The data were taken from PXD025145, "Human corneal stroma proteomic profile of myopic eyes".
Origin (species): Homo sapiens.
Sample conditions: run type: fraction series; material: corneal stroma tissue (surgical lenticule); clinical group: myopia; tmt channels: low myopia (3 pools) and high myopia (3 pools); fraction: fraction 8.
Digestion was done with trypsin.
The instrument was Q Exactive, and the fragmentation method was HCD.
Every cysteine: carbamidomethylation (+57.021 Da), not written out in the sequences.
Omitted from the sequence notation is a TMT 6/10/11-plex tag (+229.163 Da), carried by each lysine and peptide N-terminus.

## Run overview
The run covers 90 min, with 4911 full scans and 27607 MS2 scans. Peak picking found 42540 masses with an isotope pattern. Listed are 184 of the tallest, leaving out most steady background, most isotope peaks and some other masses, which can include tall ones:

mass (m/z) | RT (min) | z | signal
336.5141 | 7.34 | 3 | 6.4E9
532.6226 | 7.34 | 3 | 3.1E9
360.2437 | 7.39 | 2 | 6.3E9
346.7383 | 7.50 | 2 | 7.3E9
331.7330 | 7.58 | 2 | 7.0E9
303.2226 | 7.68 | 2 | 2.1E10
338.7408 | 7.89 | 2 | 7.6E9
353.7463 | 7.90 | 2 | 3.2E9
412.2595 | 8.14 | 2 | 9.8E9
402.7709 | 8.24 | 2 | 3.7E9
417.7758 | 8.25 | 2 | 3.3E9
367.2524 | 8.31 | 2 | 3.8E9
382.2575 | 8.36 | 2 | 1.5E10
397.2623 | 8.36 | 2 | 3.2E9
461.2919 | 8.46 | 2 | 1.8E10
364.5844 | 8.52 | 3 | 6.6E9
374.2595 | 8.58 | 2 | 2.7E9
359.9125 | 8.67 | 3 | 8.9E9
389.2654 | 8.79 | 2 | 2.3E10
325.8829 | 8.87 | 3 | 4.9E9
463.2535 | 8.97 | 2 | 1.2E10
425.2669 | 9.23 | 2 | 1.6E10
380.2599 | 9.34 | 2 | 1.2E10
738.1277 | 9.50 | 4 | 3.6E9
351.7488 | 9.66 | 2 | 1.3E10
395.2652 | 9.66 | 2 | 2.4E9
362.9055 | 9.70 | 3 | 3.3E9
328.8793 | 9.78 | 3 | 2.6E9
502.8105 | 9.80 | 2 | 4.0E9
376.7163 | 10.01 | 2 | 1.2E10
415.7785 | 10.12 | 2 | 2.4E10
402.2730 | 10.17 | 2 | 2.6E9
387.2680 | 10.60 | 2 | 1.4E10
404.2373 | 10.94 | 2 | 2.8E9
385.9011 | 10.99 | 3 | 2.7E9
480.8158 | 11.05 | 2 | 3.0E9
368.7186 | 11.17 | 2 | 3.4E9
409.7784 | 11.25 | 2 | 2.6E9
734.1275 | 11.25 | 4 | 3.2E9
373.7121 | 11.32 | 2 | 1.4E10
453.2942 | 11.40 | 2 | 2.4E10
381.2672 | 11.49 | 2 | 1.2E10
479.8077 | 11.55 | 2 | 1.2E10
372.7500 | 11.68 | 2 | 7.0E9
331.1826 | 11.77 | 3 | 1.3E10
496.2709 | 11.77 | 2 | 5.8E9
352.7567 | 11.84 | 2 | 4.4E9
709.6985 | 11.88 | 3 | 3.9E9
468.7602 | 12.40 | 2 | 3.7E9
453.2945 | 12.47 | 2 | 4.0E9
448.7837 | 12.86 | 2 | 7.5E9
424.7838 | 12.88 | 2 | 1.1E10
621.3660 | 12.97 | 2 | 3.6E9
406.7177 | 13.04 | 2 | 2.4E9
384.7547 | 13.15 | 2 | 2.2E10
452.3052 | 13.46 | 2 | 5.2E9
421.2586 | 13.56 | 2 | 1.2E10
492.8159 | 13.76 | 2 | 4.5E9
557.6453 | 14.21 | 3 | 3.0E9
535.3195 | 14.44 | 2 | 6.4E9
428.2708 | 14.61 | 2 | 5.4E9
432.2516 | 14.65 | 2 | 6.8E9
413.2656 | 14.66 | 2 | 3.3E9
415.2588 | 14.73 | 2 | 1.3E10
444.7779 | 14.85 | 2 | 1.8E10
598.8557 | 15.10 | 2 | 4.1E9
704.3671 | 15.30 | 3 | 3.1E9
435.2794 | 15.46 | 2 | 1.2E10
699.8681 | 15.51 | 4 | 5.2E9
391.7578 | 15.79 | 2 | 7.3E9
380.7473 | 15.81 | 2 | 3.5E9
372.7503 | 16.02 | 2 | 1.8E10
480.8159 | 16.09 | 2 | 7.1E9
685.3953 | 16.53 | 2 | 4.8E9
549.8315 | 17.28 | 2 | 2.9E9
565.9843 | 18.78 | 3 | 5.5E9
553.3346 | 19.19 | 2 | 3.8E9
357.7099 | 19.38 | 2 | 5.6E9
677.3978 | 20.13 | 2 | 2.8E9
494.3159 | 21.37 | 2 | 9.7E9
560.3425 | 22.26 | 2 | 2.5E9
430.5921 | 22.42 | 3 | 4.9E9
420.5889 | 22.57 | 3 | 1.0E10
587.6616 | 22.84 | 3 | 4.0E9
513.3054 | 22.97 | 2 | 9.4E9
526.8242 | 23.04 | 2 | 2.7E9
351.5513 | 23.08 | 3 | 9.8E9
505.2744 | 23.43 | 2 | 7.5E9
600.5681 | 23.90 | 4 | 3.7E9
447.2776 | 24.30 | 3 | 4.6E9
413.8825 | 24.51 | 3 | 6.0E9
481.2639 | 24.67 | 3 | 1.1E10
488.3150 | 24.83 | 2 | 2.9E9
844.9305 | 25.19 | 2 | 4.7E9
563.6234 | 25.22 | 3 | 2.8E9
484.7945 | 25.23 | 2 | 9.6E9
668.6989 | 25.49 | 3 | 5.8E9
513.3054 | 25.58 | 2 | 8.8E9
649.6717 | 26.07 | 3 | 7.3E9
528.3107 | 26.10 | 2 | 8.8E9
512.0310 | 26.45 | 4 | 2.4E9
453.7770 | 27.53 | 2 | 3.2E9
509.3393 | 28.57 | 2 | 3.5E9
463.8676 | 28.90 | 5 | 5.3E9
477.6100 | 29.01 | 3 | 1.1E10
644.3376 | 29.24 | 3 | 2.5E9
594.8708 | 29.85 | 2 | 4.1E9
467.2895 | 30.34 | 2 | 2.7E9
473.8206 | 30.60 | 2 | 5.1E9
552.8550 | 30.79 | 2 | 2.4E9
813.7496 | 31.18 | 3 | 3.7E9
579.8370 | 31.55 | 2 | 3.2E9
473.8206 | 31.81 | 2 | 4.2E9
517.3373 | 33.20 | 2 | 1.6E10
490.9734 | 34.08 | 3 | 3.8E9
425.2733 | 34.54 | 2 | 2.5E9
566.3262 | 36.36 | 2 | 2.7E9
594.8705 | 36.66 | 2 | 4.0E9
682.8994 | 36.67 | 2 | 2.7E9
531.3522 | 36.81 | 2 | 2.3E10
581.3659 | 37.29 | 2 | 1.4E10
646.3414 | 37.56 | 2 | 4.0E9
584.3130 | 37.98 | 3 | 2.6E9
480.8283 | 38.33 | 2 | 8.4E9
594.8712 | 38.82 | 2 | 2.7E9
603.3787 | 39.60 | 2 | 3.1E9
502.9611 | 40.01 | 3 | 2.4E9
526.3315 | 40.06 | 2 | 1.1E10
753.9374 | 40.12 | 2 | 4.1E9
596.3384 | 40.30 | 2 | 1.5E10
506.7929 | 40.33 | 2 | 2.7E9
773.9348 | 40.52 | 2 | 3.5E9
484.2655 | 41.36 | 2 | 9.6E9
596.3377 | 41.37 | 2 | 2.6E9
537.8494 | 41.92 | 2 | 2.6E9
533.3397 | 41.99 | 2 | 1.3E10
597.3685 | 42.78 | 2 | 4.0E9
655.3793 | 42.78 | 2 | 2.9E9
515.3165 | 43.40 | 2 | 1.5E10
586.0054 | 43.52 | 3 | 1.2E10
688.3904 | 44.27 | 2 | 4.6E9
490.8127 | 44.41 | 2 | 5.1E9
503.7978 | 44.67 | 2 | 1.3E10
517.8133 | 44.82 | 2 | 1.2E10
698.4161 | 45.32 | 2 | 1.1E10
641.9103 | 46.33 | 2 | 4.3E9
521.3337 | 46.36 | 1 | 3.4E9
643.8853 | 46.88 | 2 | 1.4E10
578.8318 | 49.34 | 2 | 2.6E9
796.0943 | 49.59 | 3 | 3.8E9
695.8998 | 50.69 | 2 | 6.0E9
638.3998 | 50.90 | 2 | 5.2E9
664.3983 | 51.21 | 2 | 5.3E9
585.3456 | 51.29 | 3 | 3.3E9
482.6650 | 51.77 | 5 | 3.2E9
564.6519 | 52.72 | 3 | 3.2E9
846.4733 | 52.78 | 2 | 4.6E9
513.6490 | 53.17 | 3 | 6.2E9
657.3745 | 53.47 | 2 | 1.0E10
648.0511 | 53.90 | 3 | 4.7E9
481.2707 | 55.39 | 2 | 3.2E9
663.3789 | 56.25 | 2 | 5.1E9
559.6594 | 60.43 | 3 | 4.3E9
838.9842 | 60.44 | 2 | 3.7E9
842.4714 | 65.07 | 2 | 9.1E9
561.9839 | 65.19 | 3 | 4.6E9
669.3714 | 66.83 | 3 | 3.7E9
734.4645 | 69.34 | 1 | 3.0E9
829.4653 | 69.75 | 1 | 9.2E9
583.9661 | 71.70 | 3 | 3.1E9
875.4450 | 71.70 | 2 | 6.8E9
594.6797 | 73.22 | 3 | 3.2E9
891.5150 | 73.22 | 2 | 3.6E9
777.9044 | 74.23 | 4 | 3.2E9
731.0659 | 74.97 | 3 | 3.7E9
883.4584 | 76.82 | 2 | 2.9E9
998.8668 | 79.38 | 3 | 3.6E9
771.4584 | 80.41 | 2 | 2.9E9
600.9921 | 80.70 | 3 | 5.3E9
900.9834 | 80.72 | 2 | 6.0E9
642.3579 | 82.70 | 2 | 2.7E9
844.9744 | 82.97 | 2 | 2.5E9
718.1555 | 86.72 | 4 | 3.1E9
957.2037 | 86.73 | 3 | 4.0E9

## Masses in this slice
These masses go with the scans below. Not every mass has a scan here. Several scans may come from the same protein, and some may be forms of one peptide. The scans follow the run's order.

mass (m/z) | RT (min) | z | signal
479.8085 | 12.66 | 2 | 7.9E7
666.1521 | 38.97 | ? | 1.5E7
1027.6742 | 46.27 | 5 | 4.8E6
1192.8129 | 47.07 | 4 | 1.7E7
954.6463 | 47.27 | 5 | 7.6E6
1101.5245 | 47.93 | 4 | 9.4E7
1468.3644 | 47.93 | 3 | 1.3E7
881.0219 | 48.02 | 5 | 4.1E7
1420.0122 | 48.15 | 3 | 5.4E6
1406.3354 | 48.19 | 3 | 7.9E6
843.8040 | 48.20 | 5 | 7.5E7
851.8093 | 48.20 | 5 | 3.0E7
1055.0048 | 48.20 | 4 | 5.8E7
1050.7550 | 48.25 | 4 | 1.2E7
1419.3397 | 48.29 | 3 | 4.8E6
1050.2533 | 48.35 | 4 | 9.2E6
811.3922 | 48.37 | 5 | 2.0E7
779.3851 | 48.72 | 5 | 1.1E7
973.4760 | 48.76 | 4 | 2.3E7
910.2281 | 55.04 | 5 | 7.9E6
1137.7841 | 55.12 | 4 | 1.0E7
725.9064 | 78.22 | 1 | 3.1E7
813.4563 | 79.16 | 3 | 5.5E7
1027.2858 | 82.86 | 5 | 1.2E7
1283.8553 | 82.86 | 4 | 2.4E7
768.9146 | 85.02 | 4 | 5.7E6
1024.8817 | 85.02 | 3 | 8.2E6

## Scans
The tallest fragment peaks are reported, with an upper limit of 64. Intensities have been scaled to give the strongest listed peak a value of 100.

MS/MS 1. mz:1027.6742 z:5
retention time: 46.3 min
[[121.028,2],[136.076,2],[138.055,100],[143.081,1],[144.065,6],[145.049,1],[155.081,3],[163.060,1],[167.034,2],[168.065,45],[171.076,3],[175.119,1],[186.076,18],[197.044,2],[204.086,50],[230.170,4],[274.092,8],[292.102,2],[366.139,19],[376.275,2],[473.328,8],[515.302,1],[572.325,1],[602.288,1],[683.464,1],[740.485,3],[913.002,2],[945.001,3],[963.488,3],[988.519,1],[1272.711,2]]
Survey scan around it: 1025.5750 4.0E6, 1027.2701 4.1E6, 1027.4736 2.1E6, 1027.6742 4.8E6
Best hit: none found

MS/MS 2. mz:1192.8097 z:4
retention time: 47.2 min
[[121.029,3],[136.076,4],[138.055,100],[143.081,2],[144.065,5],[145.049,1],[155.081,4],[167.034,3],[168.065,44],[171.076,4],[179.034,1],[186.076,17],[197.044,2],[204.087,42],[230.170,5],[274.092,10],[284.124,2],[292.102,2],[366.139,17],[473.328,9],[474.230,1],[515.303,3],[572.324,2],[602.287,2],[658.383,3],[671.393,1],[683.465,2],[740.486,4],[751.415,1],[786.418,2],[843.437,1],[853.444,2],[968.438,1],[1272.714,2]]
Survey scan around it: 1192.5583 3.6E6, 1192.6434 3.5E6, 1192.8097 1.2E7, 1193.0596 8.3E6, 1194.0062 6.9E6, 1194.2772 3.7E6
Best hit: unassigned

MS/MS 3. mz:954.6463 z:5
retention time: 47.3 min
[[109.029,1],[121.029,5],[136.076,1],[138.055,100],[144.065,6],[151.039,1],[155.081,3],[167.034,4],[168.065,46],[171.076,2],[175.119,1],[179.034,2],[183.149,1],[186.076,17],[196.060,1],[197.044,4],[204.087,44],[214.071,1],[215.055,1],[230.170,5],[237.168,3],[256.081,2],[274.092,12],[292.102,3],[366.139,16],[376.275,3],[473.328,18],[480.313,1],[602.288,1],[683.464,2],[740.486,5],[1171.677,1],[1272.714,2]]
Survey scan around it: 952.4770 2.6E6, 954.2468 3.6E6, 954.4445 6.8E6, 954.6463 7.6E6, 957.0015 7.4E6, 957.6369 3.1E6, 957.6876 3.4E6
Best hit: unidentified

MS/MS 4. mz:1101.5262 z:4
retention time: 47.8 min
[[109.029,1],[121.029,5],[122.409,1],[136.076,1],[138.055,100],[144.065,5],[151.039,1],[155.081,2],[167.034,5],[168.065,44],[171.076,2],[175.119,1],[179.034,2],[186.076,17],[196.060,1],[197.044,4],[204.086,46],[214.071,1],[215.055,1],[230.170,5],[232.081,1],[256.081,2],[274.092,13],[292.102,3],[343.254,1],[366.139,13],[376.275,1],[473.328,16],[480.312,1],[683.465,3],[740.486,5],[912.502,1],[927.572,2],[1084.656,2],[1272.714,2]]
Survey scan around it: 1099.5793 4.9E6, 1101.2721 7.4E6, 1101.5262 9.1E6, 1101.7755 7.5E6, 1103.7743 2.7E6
Best hit: no reliable match

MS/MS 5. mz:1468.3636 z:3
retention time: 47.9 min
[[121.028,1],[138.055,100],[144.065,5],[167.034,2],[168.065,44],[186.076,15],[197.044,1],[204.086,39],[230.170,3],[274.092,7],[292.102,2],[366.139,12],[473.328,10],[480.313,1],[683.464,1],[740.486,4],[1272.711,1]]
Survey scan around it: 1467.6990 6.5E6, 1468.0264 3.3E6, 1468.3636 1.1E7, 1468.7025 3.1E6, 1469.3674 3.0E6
Best hit: no peptide assigned

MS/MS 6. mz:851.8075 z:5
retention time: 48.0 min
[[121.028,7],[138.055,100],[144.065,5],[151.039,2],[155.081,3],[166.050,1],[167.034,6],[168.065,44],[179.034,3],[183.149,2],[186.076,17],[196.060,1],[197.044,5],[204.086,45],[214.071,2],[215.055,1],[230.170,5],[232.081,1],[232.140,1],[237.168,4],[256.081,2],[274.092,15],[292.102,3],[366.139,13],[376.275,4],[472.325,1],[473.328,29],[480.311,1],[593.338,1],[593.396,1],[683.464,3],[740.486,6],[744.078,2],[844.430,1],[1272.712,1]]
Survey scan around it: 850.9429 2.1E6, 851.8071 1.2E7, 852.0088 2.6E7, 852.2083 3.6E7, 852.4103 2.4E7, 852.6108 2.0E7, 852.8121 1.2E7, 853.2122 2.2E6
Best hit: no peptide assigned

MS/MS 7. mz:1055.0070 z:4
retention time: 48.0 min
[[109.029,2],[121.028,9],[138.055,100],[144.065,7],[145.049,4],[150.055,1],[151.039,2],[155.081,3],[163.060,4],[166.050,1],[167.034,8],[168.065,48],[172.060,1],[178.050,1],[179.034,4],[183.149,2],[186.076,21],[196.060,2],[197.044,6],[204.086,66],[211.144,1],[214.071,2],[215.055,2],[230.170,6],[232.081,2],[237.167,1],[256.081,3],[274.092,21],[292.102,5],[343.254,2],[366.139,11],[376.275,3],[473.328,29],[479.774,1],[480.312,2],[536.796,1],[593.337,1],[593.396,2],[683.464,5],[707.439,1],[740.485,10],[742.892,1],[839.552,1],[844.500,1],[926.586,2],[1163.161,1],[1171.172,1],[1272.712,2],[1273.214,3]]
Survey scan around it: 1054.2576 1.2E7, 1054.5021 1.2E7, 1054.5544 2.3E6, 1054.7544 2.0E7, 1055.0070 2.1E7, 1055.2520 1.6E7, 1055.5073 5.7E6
Best hit: LHINHNNLTESVGPLPK, glycosylated (about 1874 Da of glycan, composition uncertain), taking the precursor as the M+2 isotope peak 0.90
Protein: Lumican (LUM, P51884)
Assignments:
138.055	HexNAc fragment oxonium
144.065	HexNAc fragment oxonium
155.081	internal GP
168.065	HexNAc-2H2O oxonium
183.149	internal PL-28
186.076	HexNAc-H2O oxonium
204.086	HexNAc oxonium
211.144	internal PL
230.170	tag ion
237.167	y2^2+
343.254	b1
366.139	HexHexNAc oxonium
376.275	y1
473.328	y2
479.774	b6^2+
480.312	b2
536.796	b7^2+
593.337	b8^2+
593.396	b3
683.464	y4
707.439	b4
740.485	y5
742.892	b11-18^2+
839.552	y6
844.500	b5
926.586	y7
1171.172	Y0^2+
1272.712	Y1^2+
1273.214	Y1^2+ 13C

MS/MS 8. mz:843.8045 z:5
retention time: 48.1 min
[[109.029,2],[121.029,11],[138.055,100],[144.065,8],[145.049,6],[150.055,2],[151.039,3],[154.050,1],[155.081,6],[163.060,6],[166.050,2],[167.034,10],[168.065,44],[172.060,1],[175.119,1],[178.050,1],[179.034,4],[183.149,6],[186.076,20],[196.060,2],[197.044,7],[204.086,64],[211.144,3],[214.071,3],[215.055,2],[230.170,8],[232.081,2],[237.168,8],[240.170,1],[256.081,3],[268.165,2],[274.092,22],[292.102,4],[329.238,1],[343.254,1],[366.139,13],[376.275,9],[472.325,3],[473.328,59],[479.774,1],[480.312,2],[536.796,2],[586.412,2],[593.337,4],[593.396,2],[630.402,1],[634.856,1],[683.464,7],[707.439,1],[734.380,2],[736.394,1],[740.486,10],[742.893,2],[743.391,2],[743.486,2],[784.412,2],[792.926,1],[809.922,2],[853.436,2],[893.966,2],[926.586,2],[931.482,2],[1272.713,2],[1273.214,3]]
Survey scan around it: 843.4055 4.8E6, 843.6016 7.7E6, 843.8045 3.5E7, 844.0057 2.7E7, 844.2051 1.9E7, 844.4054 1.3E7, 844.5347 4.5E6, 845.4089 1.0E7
Best hit: unassigned

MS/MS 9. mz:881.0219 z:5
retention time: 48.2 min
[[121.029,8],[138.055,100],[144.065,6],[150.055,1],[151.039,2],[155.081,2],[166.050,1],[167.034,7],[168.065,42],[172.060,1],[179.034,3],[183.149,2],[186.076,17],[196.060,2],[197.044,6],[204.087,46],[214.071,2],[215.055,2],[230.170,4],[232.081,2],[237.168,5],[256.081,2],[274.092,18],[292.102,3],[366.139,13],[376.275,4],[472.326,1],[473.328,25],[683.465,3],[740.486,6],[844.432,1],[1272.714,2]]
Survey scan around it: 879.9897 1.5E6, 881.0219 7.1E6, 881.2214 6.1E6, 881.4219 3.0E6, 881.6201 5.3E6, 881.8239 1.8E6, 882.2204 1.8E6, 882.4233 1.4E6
Best hit: unassigned

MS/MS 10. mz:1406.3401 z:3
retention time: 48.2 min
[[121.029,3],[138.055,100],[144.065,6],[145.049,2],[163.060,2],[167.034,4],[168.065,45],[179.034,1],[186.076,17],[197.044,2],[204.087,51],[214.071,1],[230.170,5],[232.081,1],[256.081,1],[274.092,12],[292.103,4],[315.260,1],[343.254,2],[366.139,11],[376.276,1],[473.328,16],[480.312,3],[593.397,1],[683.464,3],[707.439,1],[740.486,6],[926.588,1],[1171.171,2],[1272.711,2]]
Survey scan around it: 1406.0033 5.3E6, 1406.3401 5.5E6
Best hit: LHINHNNLTESVGPLPK with an N-glycan of about 1874 Da, composition not settled, taking the precursor as the M+2 isotope peak 0.90
Protein: Lumican (LUM, P51884)
Assignments:
138.055	HexNAc fragment oxonium
144.065	HexNAc fragment oxonium
168.065	HexNAc-2H2O oxonium
186.076	HexNAc-H2O oxonium
204.087	HexNAc oxonium
230.170	tag ion
315.260	a1
343.254	b1
366.139	HexHexNAc oxonium
376.276	y1
473.328	y2
480.312	b2
593.397	b3
683.464	y4
707.439	b4
740.486	y5
926.588	y7
1171.171	Y0^2+
1272.711	Y1^2+

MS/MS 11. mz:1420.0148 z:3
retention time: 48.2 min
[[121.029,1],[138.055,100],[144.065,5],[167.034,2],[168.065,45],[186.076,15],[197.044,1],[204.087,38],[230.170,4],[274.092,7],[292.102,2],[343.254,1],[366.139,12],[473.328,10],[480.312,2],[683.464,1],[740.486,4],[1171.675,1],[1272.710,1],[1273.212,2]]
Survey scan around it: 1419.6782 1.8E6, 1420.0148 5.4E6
Best hit: no reliable match

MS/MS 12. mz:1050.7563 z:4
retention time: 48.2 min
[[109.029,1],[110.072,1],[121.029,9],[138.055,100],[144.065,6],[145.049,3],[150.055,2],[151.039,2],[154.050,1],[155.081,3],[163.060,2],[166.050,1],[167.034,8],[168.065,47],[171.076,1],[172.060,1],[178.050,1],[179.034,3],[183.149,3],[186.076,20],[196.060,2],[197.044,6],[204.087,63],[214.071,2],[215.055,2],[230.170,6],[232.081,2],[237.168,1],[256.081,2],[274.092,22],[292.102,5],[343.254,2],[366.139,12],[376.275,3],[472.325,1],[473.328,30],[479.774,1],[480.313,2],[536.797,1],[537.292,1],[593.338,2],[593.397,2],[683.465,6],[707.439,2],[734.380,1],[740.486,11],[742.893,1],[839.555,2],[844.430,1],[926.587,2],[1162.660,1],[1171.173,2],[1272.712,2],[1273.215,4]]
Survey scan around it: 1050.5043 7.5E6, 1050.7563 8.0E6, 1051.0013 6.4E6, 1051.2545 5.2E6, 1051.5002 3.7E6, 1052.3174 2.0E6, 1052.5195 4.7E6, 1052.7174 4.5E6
Best hit: LHINHNNLTESVGPLPK plus an N-glycan near 1858 Da; its composition is open, taking the precursor as the M+1 isotope peak 0.90
Protein: Lumican (LUM, P51884)
Assignments:
110.072	imm H
138.055	HexNAc fragment oxonium
144.065	HexNAc fragment oxonium
155.081	internal GP
168.065	HexNAc-2H2O oxonium
186.076	HexNAc-H2O oxonium
204.087	HexNAc oxonium
230.170	tag ion
237.168	y2^2+
343.254	b1
366.139	HexHexNAc oxonium
376.275	y1
473.328	y2
479.774	b6^2+
480.313	b2
536.797	b7^2+
593.338	b8^2+
593.397	b3
683.465	y4
707.439	b4
740.486	y5
742.893	b11-18^2+
839.555	y6
926.587	y7
1171.173	Y0^2+
1272.712	Y1^2+
1273.215	Y1^2+ 13C

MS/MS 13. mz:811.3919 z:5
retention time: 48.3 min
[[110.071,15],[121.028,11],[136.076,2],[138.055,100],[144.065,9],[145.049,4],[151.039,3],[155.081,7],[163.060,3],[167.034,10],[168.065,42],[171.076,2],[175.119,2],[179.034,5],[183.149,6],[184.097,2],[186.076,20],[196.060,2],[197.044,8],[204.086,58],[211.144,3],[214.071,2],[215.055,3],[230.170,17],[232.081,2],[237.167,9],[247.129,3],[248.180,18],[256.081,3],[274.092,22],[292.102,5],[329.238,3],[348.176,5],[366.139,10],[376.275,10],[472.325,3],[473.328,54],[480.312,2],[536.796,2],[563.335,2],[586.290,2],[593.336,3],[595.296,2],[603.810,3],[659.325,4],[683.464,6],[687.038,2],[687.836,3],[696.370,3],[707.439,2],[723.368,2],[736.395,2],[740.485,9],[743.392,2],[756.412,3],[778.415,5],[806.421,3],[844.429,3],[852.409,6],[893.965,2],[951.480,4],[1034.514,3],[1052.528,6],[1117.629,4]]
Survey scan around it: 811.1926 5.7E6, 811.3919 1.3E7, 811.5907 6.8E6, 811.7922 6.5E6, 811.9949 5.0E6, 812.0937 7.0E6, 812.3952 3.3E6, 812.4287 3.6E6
Best hit: no peptide assigned

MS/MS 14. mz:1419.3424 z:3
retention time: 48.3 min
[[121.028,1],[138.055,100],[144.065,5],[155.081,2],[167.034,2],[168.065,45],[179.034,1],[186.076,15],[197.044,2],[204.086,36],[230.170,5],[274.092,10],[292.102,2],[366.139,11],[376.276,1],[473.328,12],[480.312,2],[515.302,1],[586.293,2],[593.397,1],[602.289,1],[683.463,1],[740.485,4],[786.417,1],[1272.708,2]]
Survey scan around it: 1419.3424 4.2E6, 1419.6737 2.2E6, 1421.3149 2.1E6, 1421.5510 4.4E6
Best hit: none found

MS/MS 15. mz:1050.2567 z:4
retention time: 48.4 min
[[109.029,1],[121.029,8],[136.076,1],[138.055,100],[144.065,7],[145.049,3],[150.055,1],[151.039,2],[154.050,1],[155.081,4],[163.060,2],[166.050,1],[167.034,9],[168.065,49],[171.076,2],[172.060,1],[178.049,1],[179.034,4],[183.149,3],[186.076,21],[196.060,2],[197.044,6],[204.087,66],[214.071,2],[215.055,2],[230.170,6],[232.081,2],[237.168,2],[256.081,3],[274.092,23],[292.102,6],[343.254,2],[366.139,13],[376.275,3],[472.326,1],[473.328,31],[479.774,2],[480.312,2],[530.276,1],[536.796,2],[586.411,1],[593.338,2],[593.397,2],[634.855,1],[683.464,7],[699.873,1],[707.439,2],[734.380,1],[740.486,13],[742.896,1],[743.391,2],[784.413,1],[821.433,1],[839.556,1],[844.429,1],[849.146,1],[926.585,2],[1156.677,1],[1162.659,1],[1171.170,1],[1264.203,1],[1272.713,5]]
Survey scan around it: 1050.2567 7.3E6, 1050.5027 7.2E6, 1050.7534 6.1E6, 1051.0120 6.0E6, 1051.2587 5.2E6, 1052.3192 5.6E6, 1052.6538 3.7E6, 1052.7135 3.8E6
Best hit: LHINHNNLTESVGPLPK, glycosylated (about 1857 Da of glycan, composition uncertain) 0.90
Protein: Lumican (LUM, P51884)
Assignments:
138.055	HexNAc fragment oxonium
144.065	HexNAc fragment oxonium
155.081	internal GP
168.065	HexNAc-2H2O oxonium
186.076	HexNAc-H2O oxonium
204.087	HexNAc oxonium
230.170	tag ion
237.168	y2^2+
274.092	NeuAc-H2O oxonium
292.102	NeuAc oxonium
343.254	b1
366.139	HexHexNAc oxonium
376.275	y1
473.328	y2
479.774	b6^2+
480.312	b2
536.796	b7^2+
586.411	y3
593.338	b8^2+
593.397	b3
634.855	b9-18^2+
683.464	y4
699.873	b10-17^2+
707.439	b4
740.486	y5
742.896	b11-18^2+
743.391	b11-17^2+
821.433	b13-17^2+
839.556	y6
926.585	y7
1156.677	y9
1171.170	Y0^2+
1272.713	Y1^2+

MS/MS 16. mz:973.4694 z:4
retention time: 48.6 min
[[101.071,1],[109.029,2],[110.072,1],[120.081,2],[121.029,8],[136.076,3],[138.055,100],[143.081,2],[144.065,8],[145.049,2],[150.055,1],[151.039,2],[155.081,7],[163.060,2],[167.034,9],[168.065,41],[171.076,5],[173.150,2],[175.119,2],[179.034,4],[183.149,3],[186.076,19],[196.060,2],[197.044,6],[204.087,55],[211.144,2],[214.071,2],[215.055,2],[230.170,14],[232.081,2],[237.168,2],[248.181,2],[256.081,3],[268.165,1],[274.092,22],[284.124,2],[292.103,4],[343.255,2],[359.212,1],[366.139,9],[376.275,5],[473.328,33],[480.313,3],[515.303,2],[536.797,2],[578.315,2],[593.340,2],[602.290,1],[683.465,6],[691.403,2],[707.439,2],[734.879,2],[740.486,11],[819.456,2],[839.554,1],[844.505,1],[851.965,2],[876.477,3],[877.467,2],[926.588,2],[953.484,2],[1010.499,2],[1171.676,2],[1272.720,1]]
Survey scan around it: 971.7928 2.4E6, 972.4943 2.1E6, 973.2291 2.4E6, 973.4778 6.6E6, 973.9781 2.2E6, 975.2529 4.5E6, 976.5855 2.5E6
Best hit: no confident match

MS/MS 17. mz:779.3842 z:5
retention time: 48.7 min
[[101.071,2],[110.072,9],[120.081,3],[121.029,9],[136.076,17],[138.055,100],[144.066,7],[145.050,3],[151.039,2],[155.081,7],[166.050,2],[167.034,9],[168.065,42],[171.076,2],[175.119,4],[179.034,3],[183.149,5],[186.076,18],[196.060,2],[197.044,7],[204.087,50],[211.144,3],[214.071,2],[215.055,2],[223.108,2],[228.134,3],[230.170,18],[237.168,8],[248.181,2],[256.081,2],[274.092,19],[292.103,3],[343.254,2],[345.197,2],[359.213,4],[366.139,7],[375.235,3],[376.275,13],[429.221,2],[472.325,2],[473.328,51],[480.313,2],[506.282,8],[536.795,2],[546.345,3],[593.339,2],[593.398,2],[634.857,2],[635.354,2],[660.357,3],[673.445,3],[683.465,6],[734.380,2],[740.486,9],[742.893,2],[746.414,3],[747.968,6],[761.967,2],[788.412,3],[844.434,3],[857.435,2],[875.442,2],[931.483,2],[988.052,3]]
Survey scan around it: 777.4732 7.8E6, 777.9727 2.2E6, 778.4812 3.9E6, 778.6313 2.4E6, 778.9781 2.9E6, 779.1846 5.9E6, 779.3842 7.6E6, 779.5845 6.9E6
Best hit: unknown

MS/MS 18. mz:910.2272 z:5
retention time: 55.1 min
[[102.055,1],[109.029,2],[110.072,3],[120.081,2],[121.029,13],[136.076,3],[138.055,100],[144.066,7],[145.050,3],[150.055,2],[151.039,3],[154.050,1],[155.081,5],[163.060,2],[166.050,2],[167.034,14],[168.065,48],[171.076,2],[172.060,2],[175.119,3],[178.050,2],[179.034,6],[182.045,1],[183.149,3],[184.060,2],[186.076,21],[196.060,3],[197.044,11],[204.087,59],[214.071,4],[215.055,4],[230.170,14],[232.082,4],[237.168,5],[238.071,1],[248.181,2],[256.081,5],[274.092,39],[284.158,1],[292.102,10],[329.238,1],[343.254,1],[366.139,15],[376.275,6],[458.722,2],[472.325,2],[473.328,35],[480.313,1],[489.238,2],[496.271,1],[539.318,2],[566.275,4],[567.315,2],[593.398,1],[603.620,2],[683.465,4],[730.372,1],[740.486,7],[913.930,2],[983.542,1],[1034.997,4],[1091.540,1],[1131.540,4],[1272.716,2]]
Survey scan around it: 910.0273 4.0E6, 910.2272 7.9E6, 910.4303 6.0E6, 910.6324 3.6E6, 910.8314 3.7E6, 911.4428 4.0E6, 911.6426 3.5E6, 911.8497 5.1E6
Best hit: no confident match

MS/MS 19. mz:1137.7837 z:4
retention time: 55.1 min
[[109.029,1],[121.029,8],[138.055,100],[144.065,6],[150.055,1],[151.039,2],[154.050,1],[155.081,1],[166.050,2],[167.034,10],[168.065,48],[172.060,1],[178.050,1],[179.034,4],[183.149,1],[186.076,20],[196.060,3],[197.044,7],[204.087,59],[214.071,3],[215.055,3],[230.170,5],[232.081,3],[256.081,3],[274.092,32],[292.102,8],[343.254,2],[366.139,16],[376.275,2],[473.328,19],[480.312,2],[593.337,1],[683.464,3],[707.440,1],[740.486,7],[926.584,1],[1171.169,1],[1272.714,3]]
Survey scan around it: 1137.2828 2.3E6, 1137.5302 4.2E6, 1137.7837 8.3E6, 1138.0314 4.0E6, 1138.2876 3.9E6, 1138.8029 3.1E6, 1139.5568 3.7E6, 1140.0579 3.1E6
Best hit: LHINHNN[+2204.7724]LTESVGPLPK with an M+2 precursor 0.90
Protein: Lumican (LUM, P51884)
Assignments:
138.055	HexNAc fragment oxonium
144.065	HexNAc fragment oxonium
155.081	internal GP
168.065	HexNAc-2H2O oxonium
186.076	HexNAc-H2O oxonium
204.087	HexNAc oxonium
230.170	tag ion
274.092	NeuAc-H2O oxonium
292.102	NeuAc oxonium
343.254	b1
366.139	HexHexNAc oxonium
376.275	y1
473.328	y2
480.312	b2
593.337	b8^2+
683.464	y4
707.440	b4
740.486	y5
926.584	y7
1171.169	Y0^2+
1272.714	Y1^2+

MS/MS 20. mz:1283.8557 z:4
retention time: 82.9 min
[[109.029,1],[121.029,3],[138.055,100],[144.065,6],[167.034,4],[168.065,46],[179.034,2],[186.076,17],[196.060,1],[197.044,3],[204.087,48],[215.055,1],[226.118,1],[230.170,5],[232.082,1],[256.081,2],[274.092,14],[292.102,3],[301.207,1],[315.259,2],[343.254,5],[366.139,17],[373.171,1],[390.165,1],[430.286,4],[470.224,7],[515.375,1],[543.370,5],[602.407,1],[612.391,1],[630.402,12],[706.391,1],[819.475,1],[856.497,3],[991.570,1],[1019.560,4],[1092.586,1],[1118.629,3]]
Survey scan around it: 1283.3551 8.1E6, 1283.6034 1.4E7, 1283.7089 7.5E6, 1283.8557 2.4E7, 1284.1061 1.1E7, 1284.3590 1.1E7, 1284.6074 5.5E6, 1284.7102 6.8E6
Best hit: no peptide assigned

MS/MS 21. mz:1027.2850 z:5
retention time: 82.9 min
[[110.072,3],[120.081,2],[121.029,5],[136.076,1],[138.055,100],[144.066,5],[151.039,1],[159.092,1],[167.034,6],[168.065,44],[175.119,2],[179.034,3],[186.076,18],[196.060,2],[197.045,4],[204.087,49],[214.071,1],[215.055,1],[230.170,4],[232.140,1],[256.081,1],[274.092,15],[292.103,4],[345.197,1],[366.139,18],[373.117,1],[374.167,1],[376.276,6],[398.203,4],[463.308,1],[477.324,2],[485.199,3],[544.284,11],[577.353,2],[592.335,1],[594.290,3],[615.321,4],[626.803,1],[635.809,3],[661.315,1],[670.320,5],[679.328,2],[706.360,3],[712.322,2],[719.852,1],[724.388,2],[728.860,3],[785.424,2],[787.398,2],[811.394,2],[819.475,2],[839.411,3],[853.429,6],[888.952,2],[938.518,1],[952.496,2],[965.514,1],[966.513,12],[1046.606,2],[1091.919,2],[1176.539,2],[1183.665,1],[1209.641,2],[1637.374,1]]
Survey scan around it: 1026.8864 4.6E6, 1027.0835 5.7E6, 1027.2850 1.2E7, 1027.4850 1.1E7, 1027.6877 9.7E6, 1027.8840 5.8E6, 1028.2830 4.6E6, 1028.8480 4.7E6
Best hit: no confident match

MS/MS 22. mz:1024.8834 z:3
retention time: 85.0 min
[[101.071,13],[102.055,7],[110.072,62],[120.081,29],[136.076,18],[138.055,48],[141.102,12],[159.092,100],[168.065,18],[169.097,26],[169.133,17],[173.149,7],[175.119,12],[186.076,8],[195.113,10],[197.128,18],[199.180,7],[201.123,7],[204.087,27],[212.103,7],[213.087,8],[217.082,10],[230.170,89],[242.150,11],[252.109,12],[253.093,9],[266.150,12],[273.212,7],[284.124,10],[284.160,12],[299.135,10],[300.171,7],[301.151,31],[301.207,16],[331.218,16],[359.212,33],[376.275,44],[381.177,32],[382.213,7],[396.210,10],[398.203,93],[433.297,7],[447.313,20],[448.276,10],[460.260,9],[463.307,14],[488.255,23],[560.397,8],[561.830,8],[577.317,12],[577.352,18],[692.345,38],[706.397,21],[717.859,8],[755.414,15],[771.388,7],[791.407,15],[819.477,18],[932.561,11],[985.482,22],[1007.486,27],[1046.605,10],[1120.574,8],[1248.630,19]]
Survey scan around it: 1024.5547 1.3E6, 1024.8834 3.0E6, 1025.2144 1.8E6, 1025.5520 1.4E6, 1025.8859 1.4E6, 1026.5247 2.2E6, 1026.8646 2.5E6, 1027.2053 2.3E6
Best hit: AFEN[+0.9840]VTDLQWLILDHNLLENSK with an M+1 precursor 0.90
Protein: Lumican (LUM, P51884)
Assignments:
101.071	imm Q
102.055	imm E
110.072	imm H
120.081	imm F
159.092	imm W
230.170	tag ion
273.212	a1
301.207	b1
376.275	y1
448.276	b2
463.307	y2
577.317	b3
577.352	y3
692.345	b4
706.397	y4
791.407	b5
819.477	y5
932.561	y6
1007.486	b7
1046.605	y7
1120.574	b8
1248.630	b9

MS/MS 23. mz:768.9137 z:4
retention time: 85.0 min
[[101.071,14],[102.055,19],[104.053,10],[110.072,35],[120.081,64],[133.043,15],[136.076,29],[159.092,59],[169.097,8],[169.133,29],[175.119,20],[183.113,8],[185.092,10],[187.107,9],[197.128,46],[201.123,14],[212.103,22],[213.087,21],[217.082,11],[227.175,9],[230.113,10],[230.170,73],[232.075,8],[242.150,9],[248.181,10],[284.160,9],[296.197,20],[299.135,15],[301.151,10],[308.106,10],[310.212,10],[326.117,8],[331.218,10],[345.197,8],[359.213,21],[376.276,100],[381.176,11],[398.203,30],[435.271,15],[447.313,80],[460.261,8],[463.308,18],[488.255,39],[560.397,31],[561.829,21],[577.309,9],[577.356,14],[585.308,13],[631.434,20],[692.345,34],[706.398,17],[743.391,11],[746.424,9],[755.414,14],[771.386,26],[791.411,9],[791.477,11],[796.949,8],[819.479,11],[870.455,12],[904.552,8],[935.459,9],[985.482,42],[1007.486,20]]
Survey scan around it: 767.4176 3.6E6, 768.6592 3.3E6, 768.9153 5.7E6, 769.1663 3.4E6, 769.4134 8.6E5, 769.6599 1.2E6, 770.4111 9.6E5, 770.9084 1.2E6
Best hit: AFEN[+0.9840]VTDLQWLILDHN[+0.9840]LLENSK 0.45; else AFEN[+0.9840]VTDLQ[+0.9840]WLILDHNLLENSK 0.25; else AFEN[+0.9840]VTDLQWLILDHNLLENSK with an M+1 precursor 0.15
Protein: Lumican (LUM, P51884)
Assignments for the first candidate:
101.071	imm Q
102.055	imm E
110.072	imm H
120.081	imm F
159.092	imm W
230.170	tag ion
376.276	y1
463.308	y2
577.309	b3
577.356	y3
692.345	b4
706.398	y4
791.411	b5
819.479	y5
1007.486	b7

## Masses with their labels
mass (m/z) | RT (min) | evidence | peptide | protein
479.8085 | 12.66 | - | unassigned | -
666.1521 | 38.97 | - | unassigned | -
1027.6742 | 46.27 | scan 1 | unassigned | -
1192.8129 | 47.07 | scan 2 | unassigned | -
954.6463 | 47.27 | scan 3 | unassigned | -
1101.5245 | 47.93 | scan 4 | unassigned | -
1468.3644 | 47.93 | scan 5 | unassigned | -
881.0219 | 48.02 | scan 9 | unassigned | -
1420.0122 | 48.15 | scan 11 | unassigned | -
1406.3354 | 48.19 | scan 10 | LHINHNNLTESVGPLPK plus an N-glycan near 1874 Da; its composition is open, taking the precursor as the M+2 isotope peak | LUM
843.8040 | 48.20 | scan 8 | unassigned | -
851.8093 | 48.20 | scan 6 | unassigned | -
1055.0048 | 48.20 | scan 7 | LHINHNNLTESVGPLPK, glycosylated (about 1874 Da of glycan, composition uncertain), taking the precursor as the M+2 isotope peak | LUM
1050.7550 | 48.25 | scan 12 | LHINHNNLTESVGPLPK plus an N-glycan near 1858 Da; its composition is open, taking the precursor as the M+1 isotope peak | LUM
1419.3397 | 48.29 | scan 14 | unassigned | -
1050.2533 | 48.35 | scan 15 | LHINHNNLTESVGPLPK with an N-glycan of about 1857 Da, composition not settled | LUM
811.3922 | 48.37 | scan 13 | unassigned | -
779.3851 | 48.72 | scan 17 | unassigned | -
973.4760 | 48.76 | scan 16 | unassigned | -
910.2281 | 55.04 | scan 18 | unassigned | -
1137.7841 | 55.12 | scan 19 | LHINHNN[+2204.7724]LTESVGPLPK with an M+2 precursor | LUM
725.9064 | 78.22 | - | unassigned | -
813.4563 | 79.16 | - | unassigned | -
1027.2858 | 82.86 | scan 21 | unassigned | -
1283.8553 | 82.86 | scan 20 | unassigned | -
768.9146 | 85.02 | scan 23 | AFEN[+0.9840]VTDLQWLILDHN[+0.9840]LLENSK (modification uncertain) | LUM
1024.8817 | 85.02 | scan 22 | AFEN[+0.9840]VTDLQWLILDHNLLENSK with an M+1 precursor | LUM

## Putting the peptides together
- Scans 7, 10, 12, 15, 19, 22 and 23: 2 peptides of Lumican (LUM, P51884). These scans cover residues 85-106 and 121-137 of its 338 residues.